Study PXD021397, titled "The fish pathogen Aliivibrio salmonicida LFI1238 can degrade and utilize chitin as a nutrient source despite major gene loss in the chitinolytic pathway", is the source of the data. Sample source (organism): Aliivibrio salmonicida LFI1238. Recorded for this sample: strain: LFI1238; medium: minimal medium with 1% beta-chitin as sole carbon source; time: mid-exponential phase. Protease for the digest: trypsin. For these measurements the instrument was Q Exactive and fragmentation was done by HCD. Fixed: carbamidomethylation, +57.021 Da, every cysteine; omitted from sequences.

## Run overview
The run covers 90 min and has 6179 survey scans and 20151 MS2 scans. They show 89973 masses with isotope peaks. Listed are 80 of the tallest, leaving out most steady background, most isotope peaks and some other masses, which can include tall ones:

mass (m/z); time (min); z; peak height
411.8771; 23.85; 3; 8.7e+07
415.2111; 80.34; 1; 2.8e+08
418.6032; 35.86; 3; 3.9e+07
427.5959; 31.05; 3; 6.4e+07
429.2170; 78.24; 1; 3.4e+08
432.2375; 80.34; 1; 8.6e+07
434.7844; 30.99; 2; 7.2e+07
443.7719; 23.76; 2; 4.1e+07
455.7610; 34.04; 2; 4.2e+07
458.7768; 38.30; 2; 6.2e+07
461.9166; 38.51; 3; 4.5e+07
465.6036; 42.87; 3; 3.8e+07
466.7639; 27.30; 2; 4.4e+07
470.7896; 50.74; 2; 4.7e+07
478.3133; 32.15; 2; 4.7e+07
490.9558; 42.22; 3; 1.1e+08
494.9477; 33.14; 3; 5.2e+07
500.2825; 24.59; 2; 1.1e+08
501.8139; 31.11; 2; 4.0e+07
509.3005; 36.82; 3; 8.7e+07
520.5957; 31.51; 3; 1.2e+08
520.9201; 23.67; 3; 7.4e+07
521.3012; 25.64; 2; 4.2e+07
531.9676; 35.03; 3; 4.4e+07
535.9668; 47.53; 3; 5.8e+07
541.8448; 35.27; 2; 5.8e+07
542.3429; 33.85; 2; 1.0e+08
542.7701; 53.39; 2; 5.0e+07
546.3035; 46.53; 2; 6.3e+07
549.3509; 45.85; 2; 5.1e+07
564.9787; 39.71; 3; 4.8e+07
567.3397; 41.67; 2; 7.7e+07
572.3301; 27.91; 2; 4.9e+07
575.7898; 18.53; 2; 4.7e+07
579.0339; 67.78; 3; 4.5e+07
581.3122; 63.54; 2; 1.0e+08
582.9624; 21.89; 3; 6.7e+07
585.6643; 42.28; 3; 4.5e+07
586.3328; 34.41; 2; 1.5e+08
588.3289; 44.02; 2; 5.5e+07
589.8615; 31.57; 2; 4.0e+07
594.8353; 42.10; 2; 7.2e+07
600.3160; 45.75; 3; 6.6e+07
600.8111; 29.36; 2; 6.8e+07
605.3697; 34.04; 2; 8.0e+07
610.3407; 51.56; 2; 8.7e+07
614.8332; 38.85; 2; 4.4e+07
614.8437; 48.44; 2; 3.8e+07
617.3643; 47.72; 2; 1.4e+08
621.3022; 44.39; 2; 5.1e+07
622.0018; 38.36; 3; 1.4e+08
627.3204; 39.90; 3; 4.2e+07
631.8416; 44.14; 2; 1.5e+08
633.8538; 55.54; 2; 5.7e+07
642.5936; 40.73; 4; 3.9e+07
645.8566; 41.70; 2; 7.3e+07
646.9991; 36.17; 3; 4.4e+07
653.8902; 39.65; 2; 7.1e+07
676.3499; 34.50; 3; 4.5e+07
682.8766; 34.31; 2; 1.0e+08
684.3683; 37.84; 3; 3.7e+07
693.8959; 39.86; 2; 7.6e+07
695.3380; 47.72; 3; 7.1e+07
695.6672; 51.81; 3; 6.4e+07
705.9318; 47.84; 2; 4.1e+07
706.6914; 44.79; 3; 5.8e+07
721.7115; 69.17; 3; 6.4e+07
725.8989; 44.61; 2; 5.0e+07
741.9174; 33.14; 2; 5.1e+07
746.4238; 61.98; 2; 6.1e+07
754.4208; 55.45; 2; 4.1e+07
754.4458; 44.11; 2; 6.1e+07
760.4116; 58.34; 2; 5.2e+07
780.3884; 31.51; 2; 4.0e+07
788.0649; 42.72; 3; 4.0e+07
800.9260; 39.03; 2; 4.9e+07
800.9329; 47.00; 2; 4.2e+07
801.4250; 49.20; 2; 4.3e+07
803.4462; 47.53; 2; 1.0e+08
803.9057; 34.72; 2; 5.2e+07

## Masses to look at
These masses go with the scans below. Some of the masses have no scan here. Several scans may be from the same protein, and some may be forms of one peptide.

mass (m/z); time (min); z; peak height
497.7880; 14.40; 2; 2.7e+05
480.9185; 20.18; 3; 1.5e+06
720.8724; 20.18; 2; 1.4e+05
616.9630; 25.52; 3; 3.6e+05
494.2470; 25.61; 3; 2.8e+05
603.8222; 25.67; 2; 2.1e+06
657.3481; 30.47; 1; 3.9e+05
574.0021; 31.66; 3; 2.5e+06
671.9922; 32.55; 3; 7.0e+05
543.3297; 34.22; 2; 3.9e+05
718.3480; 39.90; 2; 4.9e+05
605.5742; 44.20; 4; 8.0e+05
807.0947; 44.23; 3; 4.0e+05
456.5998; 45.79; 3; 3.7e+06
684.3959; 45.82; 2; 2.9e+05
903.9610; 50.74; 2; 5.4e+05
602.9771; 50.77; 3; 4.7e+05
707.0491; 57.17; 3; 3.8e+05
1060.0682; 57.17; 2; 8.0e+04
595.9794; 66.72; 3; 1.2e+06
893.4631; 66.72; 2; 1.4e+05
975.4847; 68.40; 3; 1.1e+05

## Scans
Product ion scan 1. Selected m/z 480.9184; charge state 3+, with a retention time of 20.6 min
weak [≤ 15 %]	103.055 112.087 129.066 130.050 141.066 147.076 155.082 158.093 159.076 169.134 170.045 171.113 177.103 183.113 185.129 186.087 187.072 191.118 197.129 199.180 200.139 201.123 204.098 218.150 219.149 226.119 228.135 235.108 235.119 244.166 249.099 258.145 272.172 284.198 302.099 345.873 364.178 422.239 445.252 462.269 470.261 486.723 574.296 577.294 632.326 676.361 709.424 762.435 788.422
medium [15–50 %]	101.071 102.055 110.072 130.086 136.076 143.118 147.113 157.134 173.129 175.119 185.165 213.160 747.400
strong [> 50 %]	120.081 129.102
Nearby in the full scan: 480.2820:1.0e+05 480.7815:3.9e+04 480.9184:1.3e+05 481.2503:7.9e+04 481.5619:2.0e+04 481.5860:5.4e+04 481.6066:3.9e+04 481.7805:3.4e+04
Rank 1: AGIEHFHNLGFAK - strong, 90%
Protein: Isoleucine--tRNA ligase (ileS, B6EMY6)
Labelled peaks: F immonium 120.08 | y1-H2O 129.10 | y1 147.11 | H immonium 110.07 | y1-NH3 130.09 | a2 101.07 | E immonium 102.06 | y2-H2O 200.14 | y2 218.15 | y2-NH3 201.12 | b2 129.07 | y3^2 183.11 | y4 422.24

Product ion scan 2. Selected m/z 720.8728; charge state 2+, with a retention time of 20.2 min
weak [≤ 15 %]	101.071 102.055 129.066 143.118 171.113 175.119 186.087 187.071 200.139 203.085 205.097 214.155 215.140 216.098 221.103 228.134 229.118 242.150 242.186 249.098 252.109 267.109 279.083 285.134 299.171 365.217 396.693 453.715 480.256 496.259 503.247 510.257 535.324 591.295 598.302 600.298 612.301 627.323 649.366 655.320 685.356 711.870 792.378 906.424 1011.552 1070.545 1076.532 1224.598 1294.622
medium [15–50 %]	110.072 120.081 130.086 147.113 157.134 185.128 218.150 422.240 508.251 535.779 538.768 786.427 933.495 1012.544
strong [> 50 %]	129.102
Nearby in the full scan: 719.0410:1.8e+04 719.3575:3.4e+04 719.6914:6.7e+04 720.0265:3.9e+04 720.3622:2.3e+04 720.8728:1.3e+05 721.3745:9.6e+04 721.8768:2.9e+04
The same neutral mass as scan 1, at another charge and at about the same time. The peaks in common include scan 1's b2, y1, y2 and y4.
Rank 1: AGIEHFHNLGFAK - very strong, 99%
Protein: Isoleucine--tRNA ligase (ileS, B6EMY6)
Labelled peaks: y1-H2O 129.10 | H immonium 110.07 | y1 147.11 | b10^2 538.77 | y2 218.15 | y1-NH3 130.09 | F immonium 120.08 | y7 786.43 | b5 508.25 | y8 933.50 | y4 422.24 | y9^2 535.78 | internal GI-CO 143.12 | b3 242.15 | b8^2 453.72 | b6 655.32 | b10 1076.53 | y2-H2O 200.14 | y6 649.37 | internal HF 285.13 | y3 365.22 | internal EH 267.11 | a5 480.26 | y5 535.32 | internal NL 228.13 | a2 101.07 | internal GI 171.11 | b9^2 510.26 | y10^2 600.30 | b12 1294.62 | y9 1070.55 | E immonium 102.06 | internal EH-H2O 249.10 | a6 627.32 | a3 214.16 | y12^2 685.36 | b11^2 612.30 | prec-H2O^2 711.87 | b7 792.38 | y10-H2O^2 591.30 | b8 906.42 | b2 129.07 | internal HN 252.11 | b7^2 396.69 | internal GF 205.10

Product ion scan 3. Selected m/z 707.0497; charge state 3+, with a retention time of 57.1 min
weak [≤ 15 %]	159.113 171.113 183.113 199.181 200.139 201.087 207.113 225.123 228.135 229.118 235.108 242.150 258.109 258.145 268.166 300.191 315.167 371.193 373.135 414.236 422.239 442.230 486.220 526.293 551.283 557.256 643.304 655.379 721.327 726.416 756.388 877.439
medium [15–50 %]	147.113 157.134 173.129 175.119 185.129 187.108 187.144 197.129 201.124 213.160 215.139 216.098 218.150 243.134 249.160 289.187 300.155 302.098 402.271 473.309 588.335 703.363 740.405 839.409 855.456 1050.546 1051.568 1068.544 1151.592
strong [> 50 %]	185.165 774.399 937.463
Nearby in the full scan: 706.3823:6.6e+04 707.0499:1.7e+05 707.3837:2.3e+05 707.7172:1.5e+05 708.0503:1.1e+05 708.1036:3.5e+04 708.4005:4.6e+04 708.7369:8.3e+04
Rank 1: VIGGSLQAEITLYADDALAAK - very strong, 99%
Protein: Isoleucine--tRNA ligase (ileS, B6EMY6)
Labelled peaks: a2 185.17 | y9 937.46 | y8 774.40 | y7 703.36 | b2 213.16 | y3 289.19 | internal IT 215.14 | internal IT-H2O 197.13 | y2-NH3 201.12 | internal IT-CO 187.14 | y1 147.11 | y5 473.31 | b9 855.46 | y11 1151.59 | y4 402.27 | internal ADD 302.10 | y2 218.15 | internal DAL 300.16 | y6 588.34 | y10 1050.55 | internal AL 185.13 | internal AL-CO 157.13 | internal EI 243.13 | internal YA-CO 207.11 | b7 655.38 | internal LQ 242.15 | b8 726.42 | internal YA 235.11 | internal ADDA 373.14 | internal AE 201.09 | internal IG 171.11 | internal LQAE 442.23 | internal IGG 228.14 | internal GSL 258.15 | internal EI-H2O 225.12 | internal DALA 371.19 | internal IGGS 315.17 | y2-H2O 200.14 | b5 414.24 | y8-H2O 756.39

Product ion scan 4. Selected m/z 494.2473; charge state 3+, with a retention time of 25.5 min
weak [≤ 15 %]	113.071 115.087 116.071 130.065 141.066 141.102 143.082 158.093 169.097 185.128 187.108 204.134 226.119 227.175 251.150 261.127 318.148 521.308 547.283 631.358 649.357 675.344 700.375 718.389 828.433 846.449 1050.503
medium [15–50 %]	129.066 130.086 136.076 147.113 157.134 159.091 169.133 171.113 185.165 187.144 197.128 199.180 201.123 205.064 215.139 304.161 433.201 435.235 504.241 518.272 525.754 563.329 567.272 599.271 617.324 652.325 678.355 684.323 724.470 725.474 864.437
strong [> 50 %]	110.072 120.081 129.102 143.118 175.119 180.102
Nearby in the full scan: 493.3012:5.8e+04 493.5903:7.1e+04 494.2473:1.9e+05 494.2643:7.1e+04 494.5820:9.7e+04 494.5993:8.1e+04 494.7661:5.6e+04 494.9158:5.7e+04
Rank 1: LGIM(ox)GEWDKPYR - very strong, 99%
Protein: Isoleucine--tRNA ligase (ileS, B6EMY6)
Labelled peaks: y1 175.12 | a2 143.12 | y3 435.24 | Y immonium 136.08 | b2 171.11 | y4 563.33 | y9-CH4SO^2 567.27 | y9^2 599.27 | W immonium 159.09 | y11^2 684.32 | y11-CH4SO^2 652.33 | y5 678.36 | y6 864.44 | y8^2 525.75 | y8 1050.50 | y1-NH3 158.09 | internal GIM(ox) 318.15

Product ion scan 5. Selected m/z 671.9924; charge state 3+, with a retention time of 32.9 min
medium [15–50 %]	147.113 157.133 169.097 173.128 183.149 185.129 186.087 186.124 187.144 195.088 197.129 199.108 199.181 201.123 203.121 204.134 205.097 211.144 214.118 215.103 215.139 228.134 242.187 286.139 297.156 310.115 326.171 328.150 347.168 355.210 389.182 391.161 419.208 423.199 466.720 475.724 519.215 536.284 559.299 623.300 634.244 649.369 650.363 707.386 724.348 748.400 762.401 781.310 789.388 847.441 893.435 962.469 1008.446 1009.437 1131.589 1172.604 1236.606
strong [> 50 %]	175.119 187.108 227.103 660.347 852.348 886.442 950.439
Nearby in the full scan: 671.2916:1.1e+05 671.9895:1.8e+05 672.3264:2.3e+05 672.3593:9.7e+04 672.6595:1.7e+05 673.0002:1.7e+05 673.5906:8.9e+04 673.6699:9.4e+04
Rank 1: SDYKETLNLPETGFPM(ox)R - strong, 90%
Protein: Isoleucine--tRNA ligase (ileS, B6EMY6)
Labelled peaks: y8-CH4SO 886.44 | y1 175.12 | y8 950.44 | y6-CH4SO 660.35 | y8^2 475.72 | y6 724.35 | y5-CH4SO 559.30 | y3 419.21 | y5 623.30 | y7-CH4SO 789.39 | y8-H2O^2 466.72 | y3-CH4SO 355.21
Apparently also in the isolation window: HGDIILKPLDGM(ox)GGASIFR/3 at m/z 671.69, with b2 195.09 | b3 310.12 | b4 423.20 | b5 536.28 | b6 649.37 | y6 650.36 | y7 707.39 | y12 1236.61

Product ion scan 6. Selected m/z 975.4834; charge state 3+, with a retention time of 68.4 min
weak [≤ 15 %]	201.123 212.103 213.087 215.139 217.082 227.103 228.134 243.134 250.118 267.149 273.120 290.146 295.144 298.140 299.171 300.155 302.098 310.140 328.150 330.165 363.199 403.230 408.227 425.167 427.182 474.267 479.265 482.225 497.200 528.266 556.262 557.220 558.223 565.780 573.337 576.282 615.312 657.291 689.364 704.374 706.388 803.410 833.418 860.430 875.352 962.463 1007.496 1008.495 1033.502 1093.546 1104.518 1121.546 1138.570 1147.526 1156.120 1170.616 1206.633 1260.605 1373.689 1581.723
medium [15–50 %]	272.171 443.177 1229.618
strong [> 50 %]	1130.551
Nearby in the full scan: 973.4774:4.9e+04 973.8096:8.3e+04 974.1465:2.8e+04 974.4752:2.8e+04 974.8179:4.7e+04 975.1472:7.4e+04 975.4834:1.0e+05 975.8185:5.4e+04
Rank 1: FFLANLNGFNPETDIVPAEEMVALDR picked at isotope +2 - moderate, 65%; alternatively FFLANLN(deam)GFNPETDIVPAEEMVALDR picked at isotope +1 - very weak, 30%
A deamidated peptide is hard to tell from a heavier isotope of the unmodified one.
Protein: Isoleucine--tRNA ligase (ileS, B6EMY6)
Labelled peaks, taking the likeliest candidate: y10 1130.55 | internal PETD 443.18 | y11 1229.62 | b2 295.14 | internal PE 227.10 | y10^2 565.78 | y4 474.27 | y6 704.37 | a2 267.15 | y8 962.46 | b10 1138.57 | y9 1033.50 | b3 408.23 | y7 833.42 | internal PAEE 427.18 | b10-NH3 1121.55 | b5-NH3 576.28 | internal PET-H2O 310.14 | internal PAE 298.14 | y5 573.34 | internal PET 328.15 | b6 706.39 | b6-NH3 689.36 | internal PAEEM 558.22 | y3 403.23 | internal PETDI 556.26 | b4 479.27 | y2 290.15 | internal LAN 299.17 | b8-NH3 860.43 | internal TD 217.08 | internal NL 228.13 | y2-NH3 273.12 | y11^2 615.31 | internal ALD 300.16 | internal PAEEMV 657.29 | internal TDI 330.17 | b9-NH3+i 1008.50 | b9-NH3 1007.50 | internal NP 212.10 | b7-NH3 803.41

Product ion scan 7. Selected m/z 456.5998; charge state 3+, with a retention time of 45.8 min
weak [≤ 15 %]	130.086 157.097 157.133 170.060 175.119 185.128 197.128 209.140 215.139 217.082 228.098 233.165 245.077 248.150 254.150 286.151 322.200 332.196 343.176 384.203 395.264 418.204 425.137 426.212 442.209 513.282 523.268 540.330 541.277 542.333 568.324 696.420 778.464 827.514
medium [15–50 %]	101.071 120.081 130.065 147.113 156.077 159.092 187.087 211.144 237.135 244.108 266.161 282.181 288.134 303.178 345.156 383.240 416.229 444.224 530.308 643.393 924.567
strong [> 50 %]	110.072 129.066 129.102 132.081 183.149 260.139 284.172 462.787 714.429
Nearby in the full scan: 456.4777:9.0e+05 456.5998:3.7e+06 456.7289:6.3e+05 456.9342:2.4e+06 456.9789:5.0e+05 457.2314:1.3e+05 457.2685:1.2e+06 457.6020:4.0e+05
Rank 1: TWGVPIALFVHK - very strong, 99%
Protein: Isoleucine--tRNA ligase (ileS, B6EMY6)
Labelled peaks: internal PI-CO 183.15 | a2 260.14 | y2 284.17 | y6 714.43 | y1-H2O 129.10 | H immonium 110.07 | y8^2 462.79 | y2-H2O 266.16 | b2 288.13 | internal PI 211.14 | b4 444.22 | y4 530.31 | b3 345.16 | F immonium 120.08 | internal WG 244.11 | y5 643.39 | W immonium 159.09 | internal PIA 282.18 | y1 147.11 | y3 383.24 | internal VH 237.14 | y8 924.57 | a4 416.23 | internal IA-CO 157.13 | y7 827.51 | internal FVH 384.20 | internal ALF 332.20 | y1-NH3 130.09 | internal GV 157.10 | internal IA 185.13 | b5 541.28 | b5-H2O 523.27 | internal VH-CO 209.14 | internal VP 197.13 | internal PIAL 395.26 | y5^2 322.20 | internal PIALF 542.33 | internal GVP 254.15 | internal WGV 343.18 | y4-NH3 513.28 | b4-H2O 426.21

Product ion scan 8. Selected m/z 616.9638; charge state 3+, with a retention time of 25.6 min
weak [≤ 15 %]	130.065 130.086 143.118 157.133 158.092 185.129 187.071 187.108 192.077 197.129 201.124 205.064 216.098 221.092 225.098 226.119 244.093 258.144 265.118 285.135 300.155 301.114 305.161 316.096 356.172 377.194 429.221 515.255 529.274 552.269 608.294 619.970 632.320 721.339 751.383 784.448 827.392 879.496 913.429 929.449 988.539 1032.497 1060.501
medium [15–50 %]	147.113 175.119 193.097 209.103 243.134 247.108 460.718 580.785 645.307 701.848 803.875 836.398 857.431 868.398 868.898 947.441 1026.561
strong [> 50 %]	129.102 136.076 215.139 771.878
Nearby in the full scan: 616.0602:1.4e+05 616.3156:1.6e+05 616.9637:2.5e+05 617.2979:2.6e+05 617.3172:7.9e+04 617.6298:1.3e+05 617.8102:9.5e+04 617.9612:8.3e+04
Rank 1: IEGM(ox)IEGRPEWCISR - very strong, 99%
Protein: Isoleucine--tRNA ligase (ileS, B6EMY6)
Labelled peaks: y13-CH4SO^2 771.88 | a2 215.14 | y1 175.12 | y14-CH4SO^2 836.40 | y13^2 803.88 | b2 243.13 | y11^2 701.85 | y9^2 580.79 | y10^2 645.31 | y14^2+i 868.90 | y14^2 868.40 | y7 947.44 | b3 300.16 | y5 721.34 | y1-NH3 158.09 | y8^2 552.27

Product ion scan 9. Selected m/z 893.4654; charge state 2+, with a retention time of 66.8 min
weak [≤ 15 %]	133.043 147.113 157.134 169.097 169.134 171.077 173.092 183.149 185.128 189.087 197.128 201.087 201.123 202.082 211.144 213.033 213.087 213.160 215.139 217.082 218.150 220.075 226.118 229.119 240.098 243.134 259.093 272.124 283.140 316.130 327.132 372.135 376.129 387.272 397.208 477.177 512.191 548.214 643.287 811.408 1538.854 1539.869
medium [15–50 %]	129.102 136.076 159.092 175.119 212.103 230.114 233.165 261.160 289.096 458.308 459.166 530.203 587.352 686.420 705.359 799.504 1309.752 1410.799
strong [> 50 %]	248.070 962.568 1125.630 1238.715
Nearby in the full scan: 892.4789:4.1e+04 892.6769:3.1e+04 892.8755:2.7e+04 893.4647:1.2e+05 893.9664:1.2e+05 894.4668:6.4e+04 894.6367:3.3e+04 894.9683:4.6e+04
Rank 1: SCQTALYYIVEALVR - very strong, 99%
Protein: Isoleucine--tRNA ligase (ileS, B6EMY6)
Labelled peaks: y9 1125.63 | y8 962.57 | y10 1238.72 | b2 248.07 | y7 799.50 | y6 686.42 | y11 1309.75 | y12 1410.80 | y1 175.12 | Y immonium 136.08 | y4 458.31 | internal QT-H2O 212.10 | internal QT 230.11 | b5-H2O 530.20 | y5 587.35 | b4-H2O 459.17 | internal CQ 289.10 | internal VE-CO 201.12 | b3 376.13 | b5 548.21 | internal AL 185.13 | b4 477.18 | internal EA 201.09 | internal TA 173.09 | y3 387.27 | a2 220.08 | b6-H2O 643.29 | C(cam) immonium 133.04 | internal IV 213.16 | y13+i 1539.87 | internal VE 229.12 | y13 1538.85 | internal YY 327.13 | internal AL-CO 157.13

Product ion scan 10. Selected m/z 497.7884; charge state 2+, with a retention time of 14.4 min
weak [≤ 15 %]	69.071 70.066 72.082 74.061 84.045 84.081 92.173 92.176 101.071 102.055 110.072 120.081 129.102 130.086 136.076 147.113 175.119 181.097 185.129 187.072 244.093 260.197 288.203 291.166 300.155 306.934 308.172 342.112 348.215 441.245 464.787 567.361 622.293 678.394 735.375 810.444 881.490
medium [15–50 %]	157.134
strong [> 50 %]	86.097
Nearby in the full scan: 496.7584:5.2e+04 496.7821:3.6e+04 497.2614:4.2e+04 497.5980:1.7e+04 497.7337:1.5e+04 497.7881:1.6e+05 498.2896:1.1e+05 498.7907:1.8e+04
Rank 1: IADQGHLLK - very strong, 99%
Protein: Isoleucine--tRNA ligase (ileS, B6EMY6)
Labelled peaks: L/I immonium 86.10 | a2 157.13 | y1 147.11 | y1-H2O 129.10 | K-NH3 immonium 84.08 | b2 185.13 | y1-NH3 130.09 | H immonium 110.07 | Q-NH3 immonium 84.05 | y5 567.36 | y8 881.49 | Q immonium 101.07 | y8^2 441.25 | y2 260.20 | y7 810.44 | b3 300.16 | b6 622.29 | y6^2 348.22 | y6-NH3 678.39 | internal GHL 308.17 | internal AD 187.07 | b7 735.38 | internal DQ 244.09

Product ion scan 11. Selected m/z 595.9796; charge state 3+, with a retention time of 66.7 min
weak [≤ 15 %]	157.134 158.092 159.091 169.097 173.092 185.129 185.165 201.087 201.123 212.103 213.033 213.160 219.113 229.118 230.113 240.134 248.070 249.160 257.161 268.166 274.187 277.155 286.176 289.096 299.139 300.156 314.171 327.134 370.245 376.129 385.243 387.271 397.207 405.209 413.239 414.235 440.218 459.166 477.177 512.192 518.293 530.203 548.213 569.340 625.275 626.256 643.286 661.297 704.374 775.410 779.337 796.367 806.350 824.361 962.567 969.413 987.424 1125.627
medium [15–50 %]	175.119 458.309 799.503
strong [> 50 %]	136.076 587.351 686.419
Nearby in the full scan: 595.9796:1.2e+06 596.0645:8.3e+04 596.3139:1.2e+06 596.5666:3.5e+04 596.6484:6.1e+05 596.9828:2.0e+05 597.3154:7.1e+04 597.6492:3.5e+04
The same neutral mass as scan 9, at another charge and at about the same time. Recurring here: scan 9's y1, y3, y4, y5, y6, y7, y8 and y9.
Rank 1: SCQTALYYIVEALVR - very strong, 99%
Protein: Isoleucine--tRNA ligase (ileS, B6EMY6)
Labelled peaks: Y immonium 136.08 | y6 686.42 | y5 587.35 | y4 458.31 | y7 799.50 | y1 175.12 | y8 962.57 | b7 824.36 | internal LY-CO 249.16 | y2 274.19 | b6 661.30 | y3 387.27 | internal IV-CO 185.17 | b6-H2O 643.29 | internal VE 229.12 | b5-H2O 530.20 | b7-H2O 806.35 | y2-NH3 257.16 | b8 987.42 | b2 248.07 | b5 548.21 | internal YY-CO 299.14 | internal VEA 300.16 | internal VE-CO 201.12 | internal IV 213.16 | internal LY 277.16 | b3 376.13 | y5-H2O 569.34 | internal CQ 289.10 | b8-H2O 969.41 | internal YY 327.13 | internal AL-CO 157.13 | internal IVEA 413.24 | internal AL 185.13 | y1-NH3 158.09 | b4 477.18 | internal EAL 314.17 | b4-H2O 459.17 | y3-NH3 370.25 | y9 1125.63 | internal TAL 286.18 | internal EA 201.09 | internal TA 173.09 | internal QT 230.11 | a7 796.37 | internal TAL-H2O 268.17 | internal QTAL 414.24 | internal QT-H2O 212.10 | internal LYY 440.22

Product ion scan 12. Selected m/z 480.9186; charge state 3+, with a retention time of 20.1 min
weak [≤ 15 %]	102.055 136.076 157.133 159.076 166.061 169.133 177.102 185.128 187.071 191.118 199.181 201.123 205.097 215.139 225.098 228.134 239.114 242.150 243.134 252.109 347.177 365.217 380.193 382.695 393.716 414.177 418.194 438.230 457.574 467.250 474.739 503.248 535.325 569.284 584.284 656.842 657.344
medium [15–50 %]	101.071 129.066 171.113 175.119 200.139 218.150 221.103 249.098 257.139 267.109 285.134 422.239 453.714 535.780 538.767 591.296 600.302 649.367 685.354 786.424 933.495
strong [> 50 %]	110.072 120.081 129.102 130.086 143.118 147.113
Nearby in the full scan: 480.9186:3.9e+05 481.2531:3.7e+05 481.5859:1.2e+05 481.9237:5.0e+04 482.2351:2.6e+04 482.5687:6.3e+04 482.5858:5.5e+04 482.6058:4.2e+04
Same precursor as scan 1. The peaks in common include that scan's b2, y1, y2 and y4.
Rank 1: AGIEHFHNLGFAK - very strong, 99%
Protein: Isoleucine--tRNA ligase (ileS, B6EMY6)
Labelled peaks: y1-H2O 129.10 | H immonium 110.07 | F immonium 120.08 | y1 147.11 | y1-NH3 130.09 | internal GI-CO 143.12 | y2 218.15 | internal EH 267.11 | b2 129.07 | y10-H2O^2 591.30 | internal HF 285.13 | internal EH-H2O 249.10 | y9^2 535.78 | y4 422.24 | y12^2 685.35 | y7 786.42 | a2 101.07 | y8 933.50 | b8^2 453.71 | y6 649.37 | y2-H2O 200.14 | internal GI 171.11 | internal HF-CO 257.14 | y10^2 600.30 | b10^2 538.77 | internal NL 228.13 | E immonium 102.06 | y5 535.33 | y8^2 467.25 | y3 365.22 | b3 242.15 | internal EHF 414.18 | internal GF-CO 177.10 | y11^3 438.23 | y7^2 393.72 | internal IE-CO 215.14 | internal GF 205.10 | y11^2+i 657.34 | internal EH-CO 239.11 | internal HN 252.11 | y11^2 656.84 | internal IE 243.13 | y2-NH3 201.12 | internal IEH 380.19

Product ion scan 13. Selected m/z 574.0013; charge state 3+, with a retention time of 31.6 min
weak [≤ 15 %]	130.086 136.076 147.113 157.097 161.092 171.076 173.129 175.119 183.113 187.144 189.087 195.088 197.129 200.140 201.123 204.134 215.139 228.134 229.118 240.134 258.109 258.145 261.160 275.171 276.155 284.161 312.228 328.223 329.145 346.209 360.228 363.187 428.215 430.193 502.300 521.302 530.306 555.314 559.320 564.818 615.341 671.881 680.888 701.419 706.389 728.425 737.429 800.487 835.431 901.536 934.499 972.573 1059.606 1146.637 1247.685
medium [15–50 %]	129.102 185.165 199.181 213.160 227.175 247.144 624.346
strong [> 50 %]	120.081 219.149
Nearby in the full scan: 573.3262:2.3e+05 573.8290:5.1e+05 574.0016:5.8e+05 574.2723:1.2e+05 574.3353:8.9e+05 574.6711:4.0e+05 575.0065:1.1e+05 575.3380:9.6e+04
Rank 1: FVLLTSSATVKPLSEK - very strong, 99%
Protein: Isoleucine--tRNA ligase (ileS, B6EMY6)
Labelled peaks: a2 219.15 | F immonium 120.08 | b2 247.14 | internal VL-CO 185.17 | internal VL 213.16 | internal LL-CO 199.18 | y12^2 624.35 | y1-H2O 129.10 | internal LL 227.18 | y1 147.11 | y8 901.54 | y6 701.42 | y13^2 680.89 | y11 1146.64 | y12 1247.69 | y14^2 737.43 | y7 800.49 | y9 972.57 | b3 360.23 | internal LT 215.14 | y10 1059.61 | y10^2 530.31 | y1-NH3 130.09 | internal TV 201.12 | y3 363.19 | internal LT-CO 187.14 | y5-H2O 555.31 | y12-H2O^2 615.34 | y2-H2O 258.15 | internal TV-H2O 183.11 | internal LLT 328.22 | internal TS 189.09 | internal LT-H2O 197.13 | y13-H2O^2 671.88 | internal TV-CO 173.13 | internal TS-CO 161.09 | internal TS-H2O 171.08 | y14-H2O^2 728.43 | y11-H2O^2 564.82 | y10-H2O^2 521.30 | y2 276.16

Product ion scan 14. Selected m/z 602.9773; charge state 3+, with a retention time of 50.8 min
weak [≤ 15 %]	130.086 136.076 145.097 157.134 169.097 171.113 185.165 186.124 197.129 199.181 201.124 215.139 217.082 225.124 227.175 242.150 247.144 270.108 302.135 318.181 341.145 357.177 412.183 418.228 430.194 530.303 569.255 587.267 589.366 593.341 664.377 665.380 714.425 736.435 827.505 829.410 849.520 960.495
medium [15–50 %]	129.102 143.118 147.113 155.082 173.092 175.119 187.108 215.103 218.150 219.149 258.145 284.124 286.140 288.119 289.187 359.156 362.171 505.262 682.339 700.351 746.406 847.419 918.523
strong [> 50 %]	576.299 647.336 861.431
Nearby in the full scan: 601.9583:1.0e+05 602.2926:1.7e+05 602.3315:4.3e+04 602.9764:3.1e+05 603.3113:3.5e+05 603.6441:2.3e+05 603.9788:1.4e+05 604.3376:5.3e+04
Rank 1: ATELDGLFVDVAASEAAK - very strong, 99%
Protein: Isoleucine--tRNA ligase (ileS, B6EMY6)
Labelled peaks: y7 647.34 | y6 576.30 | y9 861.43 | y5 505.26 | internal LDG 286.14 | internal VD-CO 187.11 | internal VD 215.10 | y3 289.19 | y1-H2O 129.10 | y8 746.41 | y2 218.15 | internal ASE 288.12 | b3-H2O 284.12 | y1 147.11 | b2-H2O 155.08 | b7 700.35 | b2 173.09 | internal FVD 362.17 | internal GL-CO 143.12 | internal AASE 359.16 | b7-H2O 682.34 | b8 847.42 | internal FV-CO 219.15 | y3^2 145.10 | internal GL 171.11 | b3 302.14 | internal SE 217.08 | y4 418.23 | b8-H2O 829.41 | y10 960.50 | internal VAA 242.15 | y1-NH3 130.09 | internal ASE-H2O 270.11 | internal DVAA 357.18 | internal FV 247.14 | b6-H2O 569.26 | b6 587.27 | internal GLF 318.18 | y2-NH3 201.12

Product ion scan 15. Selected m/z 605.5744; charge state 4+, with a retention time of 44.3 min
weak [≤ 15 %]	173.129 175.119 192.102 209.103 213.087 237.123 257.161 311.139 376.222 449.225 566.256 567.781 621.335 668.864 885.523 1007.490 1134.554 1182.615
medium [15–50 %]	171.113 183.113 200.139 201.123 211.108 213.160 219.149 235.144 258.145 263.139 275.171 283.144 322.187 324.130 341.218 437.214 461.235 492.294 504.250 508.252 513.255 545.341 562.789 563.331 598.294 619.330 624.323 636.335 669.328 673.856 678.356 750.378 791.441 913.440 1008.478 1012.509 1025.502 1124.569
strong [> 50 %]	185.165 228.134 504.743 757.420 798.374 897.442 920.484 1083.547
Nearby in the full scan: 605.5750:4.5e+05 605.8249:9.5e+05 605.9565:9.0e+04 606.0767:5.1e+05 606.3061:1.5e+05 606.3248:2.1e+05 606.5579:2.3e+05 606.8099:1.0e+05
Rank 1: AVALHADLEYVLVQVEAHGEQK - very strong, 99%
Protein: Isoleucine--tRNA ligase (ileS, B6EMY6)
Labelled peaks: b9 920.48 | y8 897.44 | internal VL-CO 185.17 | y7 798.37 | internal VQ 228.13 | y9-NH3^2 504.74 | b10 1083.55 | internal VL 213.16 | y4 461.24 | y10^2 562.79 | y9-H2O^2 504.25 | internal YV-CO 235.14 | y5 598.29 | b7 678.36 | y11^2 619.33 | y9-NH3 1008.48 | b8 791.44 | y9 1025.50 | y6 669.33 | b2 171.11 | internal YV 263.14 | y2-NH3 258.15 | internal LVQ 341.22 | y9^2 513.26 | internal VQ-CO 200.14 | y10 1124.57 | b5 492.29 | internal HAD 324.13 | b6 563.33 | internal LHAD 437.21 | y2 275.17 | internal ALH 322.19 | y12^2 668.86 | y9-H2O 1007.49 | y8^2 449.23 | b11 1182.62 | y2-H2O 257.16 | internal HA 209.10 | internal YVL 376.22

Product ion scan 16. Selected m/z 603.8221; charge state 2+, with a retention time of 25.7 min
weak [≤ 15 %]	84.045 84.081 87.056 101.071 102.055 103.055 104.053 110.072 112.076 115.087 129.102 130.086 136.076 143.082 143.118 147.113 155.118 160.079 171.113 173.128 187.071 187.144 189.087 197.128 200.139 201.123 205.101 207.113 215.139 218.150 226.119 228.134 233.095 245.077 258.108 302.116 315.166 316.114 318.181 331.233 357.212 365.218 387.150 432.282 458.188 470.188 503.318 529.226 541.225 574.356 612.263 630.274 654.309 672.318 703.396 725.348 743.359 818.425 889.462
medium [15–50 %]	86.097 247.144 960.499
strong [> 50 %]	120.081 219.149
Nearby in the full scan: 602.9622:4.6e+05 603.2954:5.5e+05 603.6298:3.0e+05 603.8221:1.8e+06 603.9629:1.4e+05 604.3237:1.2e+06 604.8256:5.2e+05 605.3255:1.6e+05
Rank 1: FVAADEAATLAK - very strong, 99%
Protein: Isoleucine--tRNA ligase (ileS, B6EMY6)
Labelled peaks: a2 219.15 | F immonium 120.08 | b2 247.14 | L/I immonium 86.10 | y10 960.50 | b3 318.18 | y1-H2O 129.10 | y4 432.28 | y1 147.11 | y2-H2O 200.14 | K-NH3 immonium 84.08 | y8 818.43 | y2 218.15 | y9 889.46 | internal AA 143.08 | internal AA-CO 115.09 | y6 574.36 | y3 331.23 | y5 503.32 | y7 703.40 | y1-NH3 130.09 | internal VA 171.11 | internal VA-CO 143.12 | internal AAD 258.11 | internal ADE 316.11 | E-H2O immonium 84.05 | internal DE 245.08 | internal AADE 387.15 | y2-NH3 201.12 | E immonium 102.06 | internal AD 187.07 | internal TL 215.14 | internal AATL 357.21 | internal TL-H2O 197.13 | internal TL-CO 187.14

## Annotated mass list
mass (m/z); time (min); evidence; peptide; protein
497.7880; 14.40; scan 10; IADQGHLLK; ileS
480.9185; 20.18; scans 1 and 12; AGIEHFHNLGFAK; ileS
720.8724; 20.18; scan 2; AGIEHFHNLGFAK; ileS
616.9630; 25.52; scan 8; IEGM(ox)IEGRPEWCISR; ileS
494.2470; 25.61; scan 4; LGIM(ox)GEWDKPYR; ileS
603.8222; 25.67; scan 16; FVAADEAATLAK; ileS
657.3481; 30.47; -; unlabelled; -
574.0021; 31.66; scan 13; FVLLTSSATVKPLSEK; ileS
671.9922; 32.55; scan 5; SDYKETLNLPETGFPM(ox)R; ileS
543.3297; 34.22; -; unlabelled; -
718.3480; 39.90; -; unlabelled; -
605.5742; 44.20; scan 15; AVALHADLEYVLVQVEAHGEQK; ileS
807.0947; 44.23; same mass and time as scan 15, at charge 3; AVALHADLEYVLVQVEAHGEQK; ileS
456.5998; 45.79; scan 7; TWGVPIALFVHK; ileS
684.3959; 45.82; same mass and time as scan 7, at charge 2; TWGVPIALFVHK; ileS
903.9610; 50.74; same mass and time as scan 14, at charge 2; ATELDGLFVDVAASEAAK; ileS
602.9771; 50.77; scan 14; ATELDGLFVDVAASEAAK; ileS
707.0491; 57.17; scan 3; VIGGSLQAEITLYADDALAAK; ileS
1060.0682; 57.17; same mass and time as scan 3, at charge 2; VIGGSLQAEITLYADDALAAK; ileS
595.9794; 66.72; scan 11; SCQTALYYIVEALVR; ileS
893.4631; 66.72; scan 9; SCQTALYYIVEALVR; ileS
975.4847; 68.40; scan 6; FFLANLNGFNPETDIVPAEEMVALDR picked at isotope +2 (uncertain); ileS

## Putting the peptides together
- Scans 1, 2, 3, 4, 5, 6, 7, 8, 9, 10, 11, 12, 13, 14, 15 and 16: 13 peptides of Isoleucine--tRNA ligase (ileS, B6EMY6). These scans cover residues 2-18, 144-155, 172-180, 214-225, 255-276, 294-306, 460-474, 477-488, 676-701, 762-776, 846-866, 876-891 and 897-914 of its 952 residues.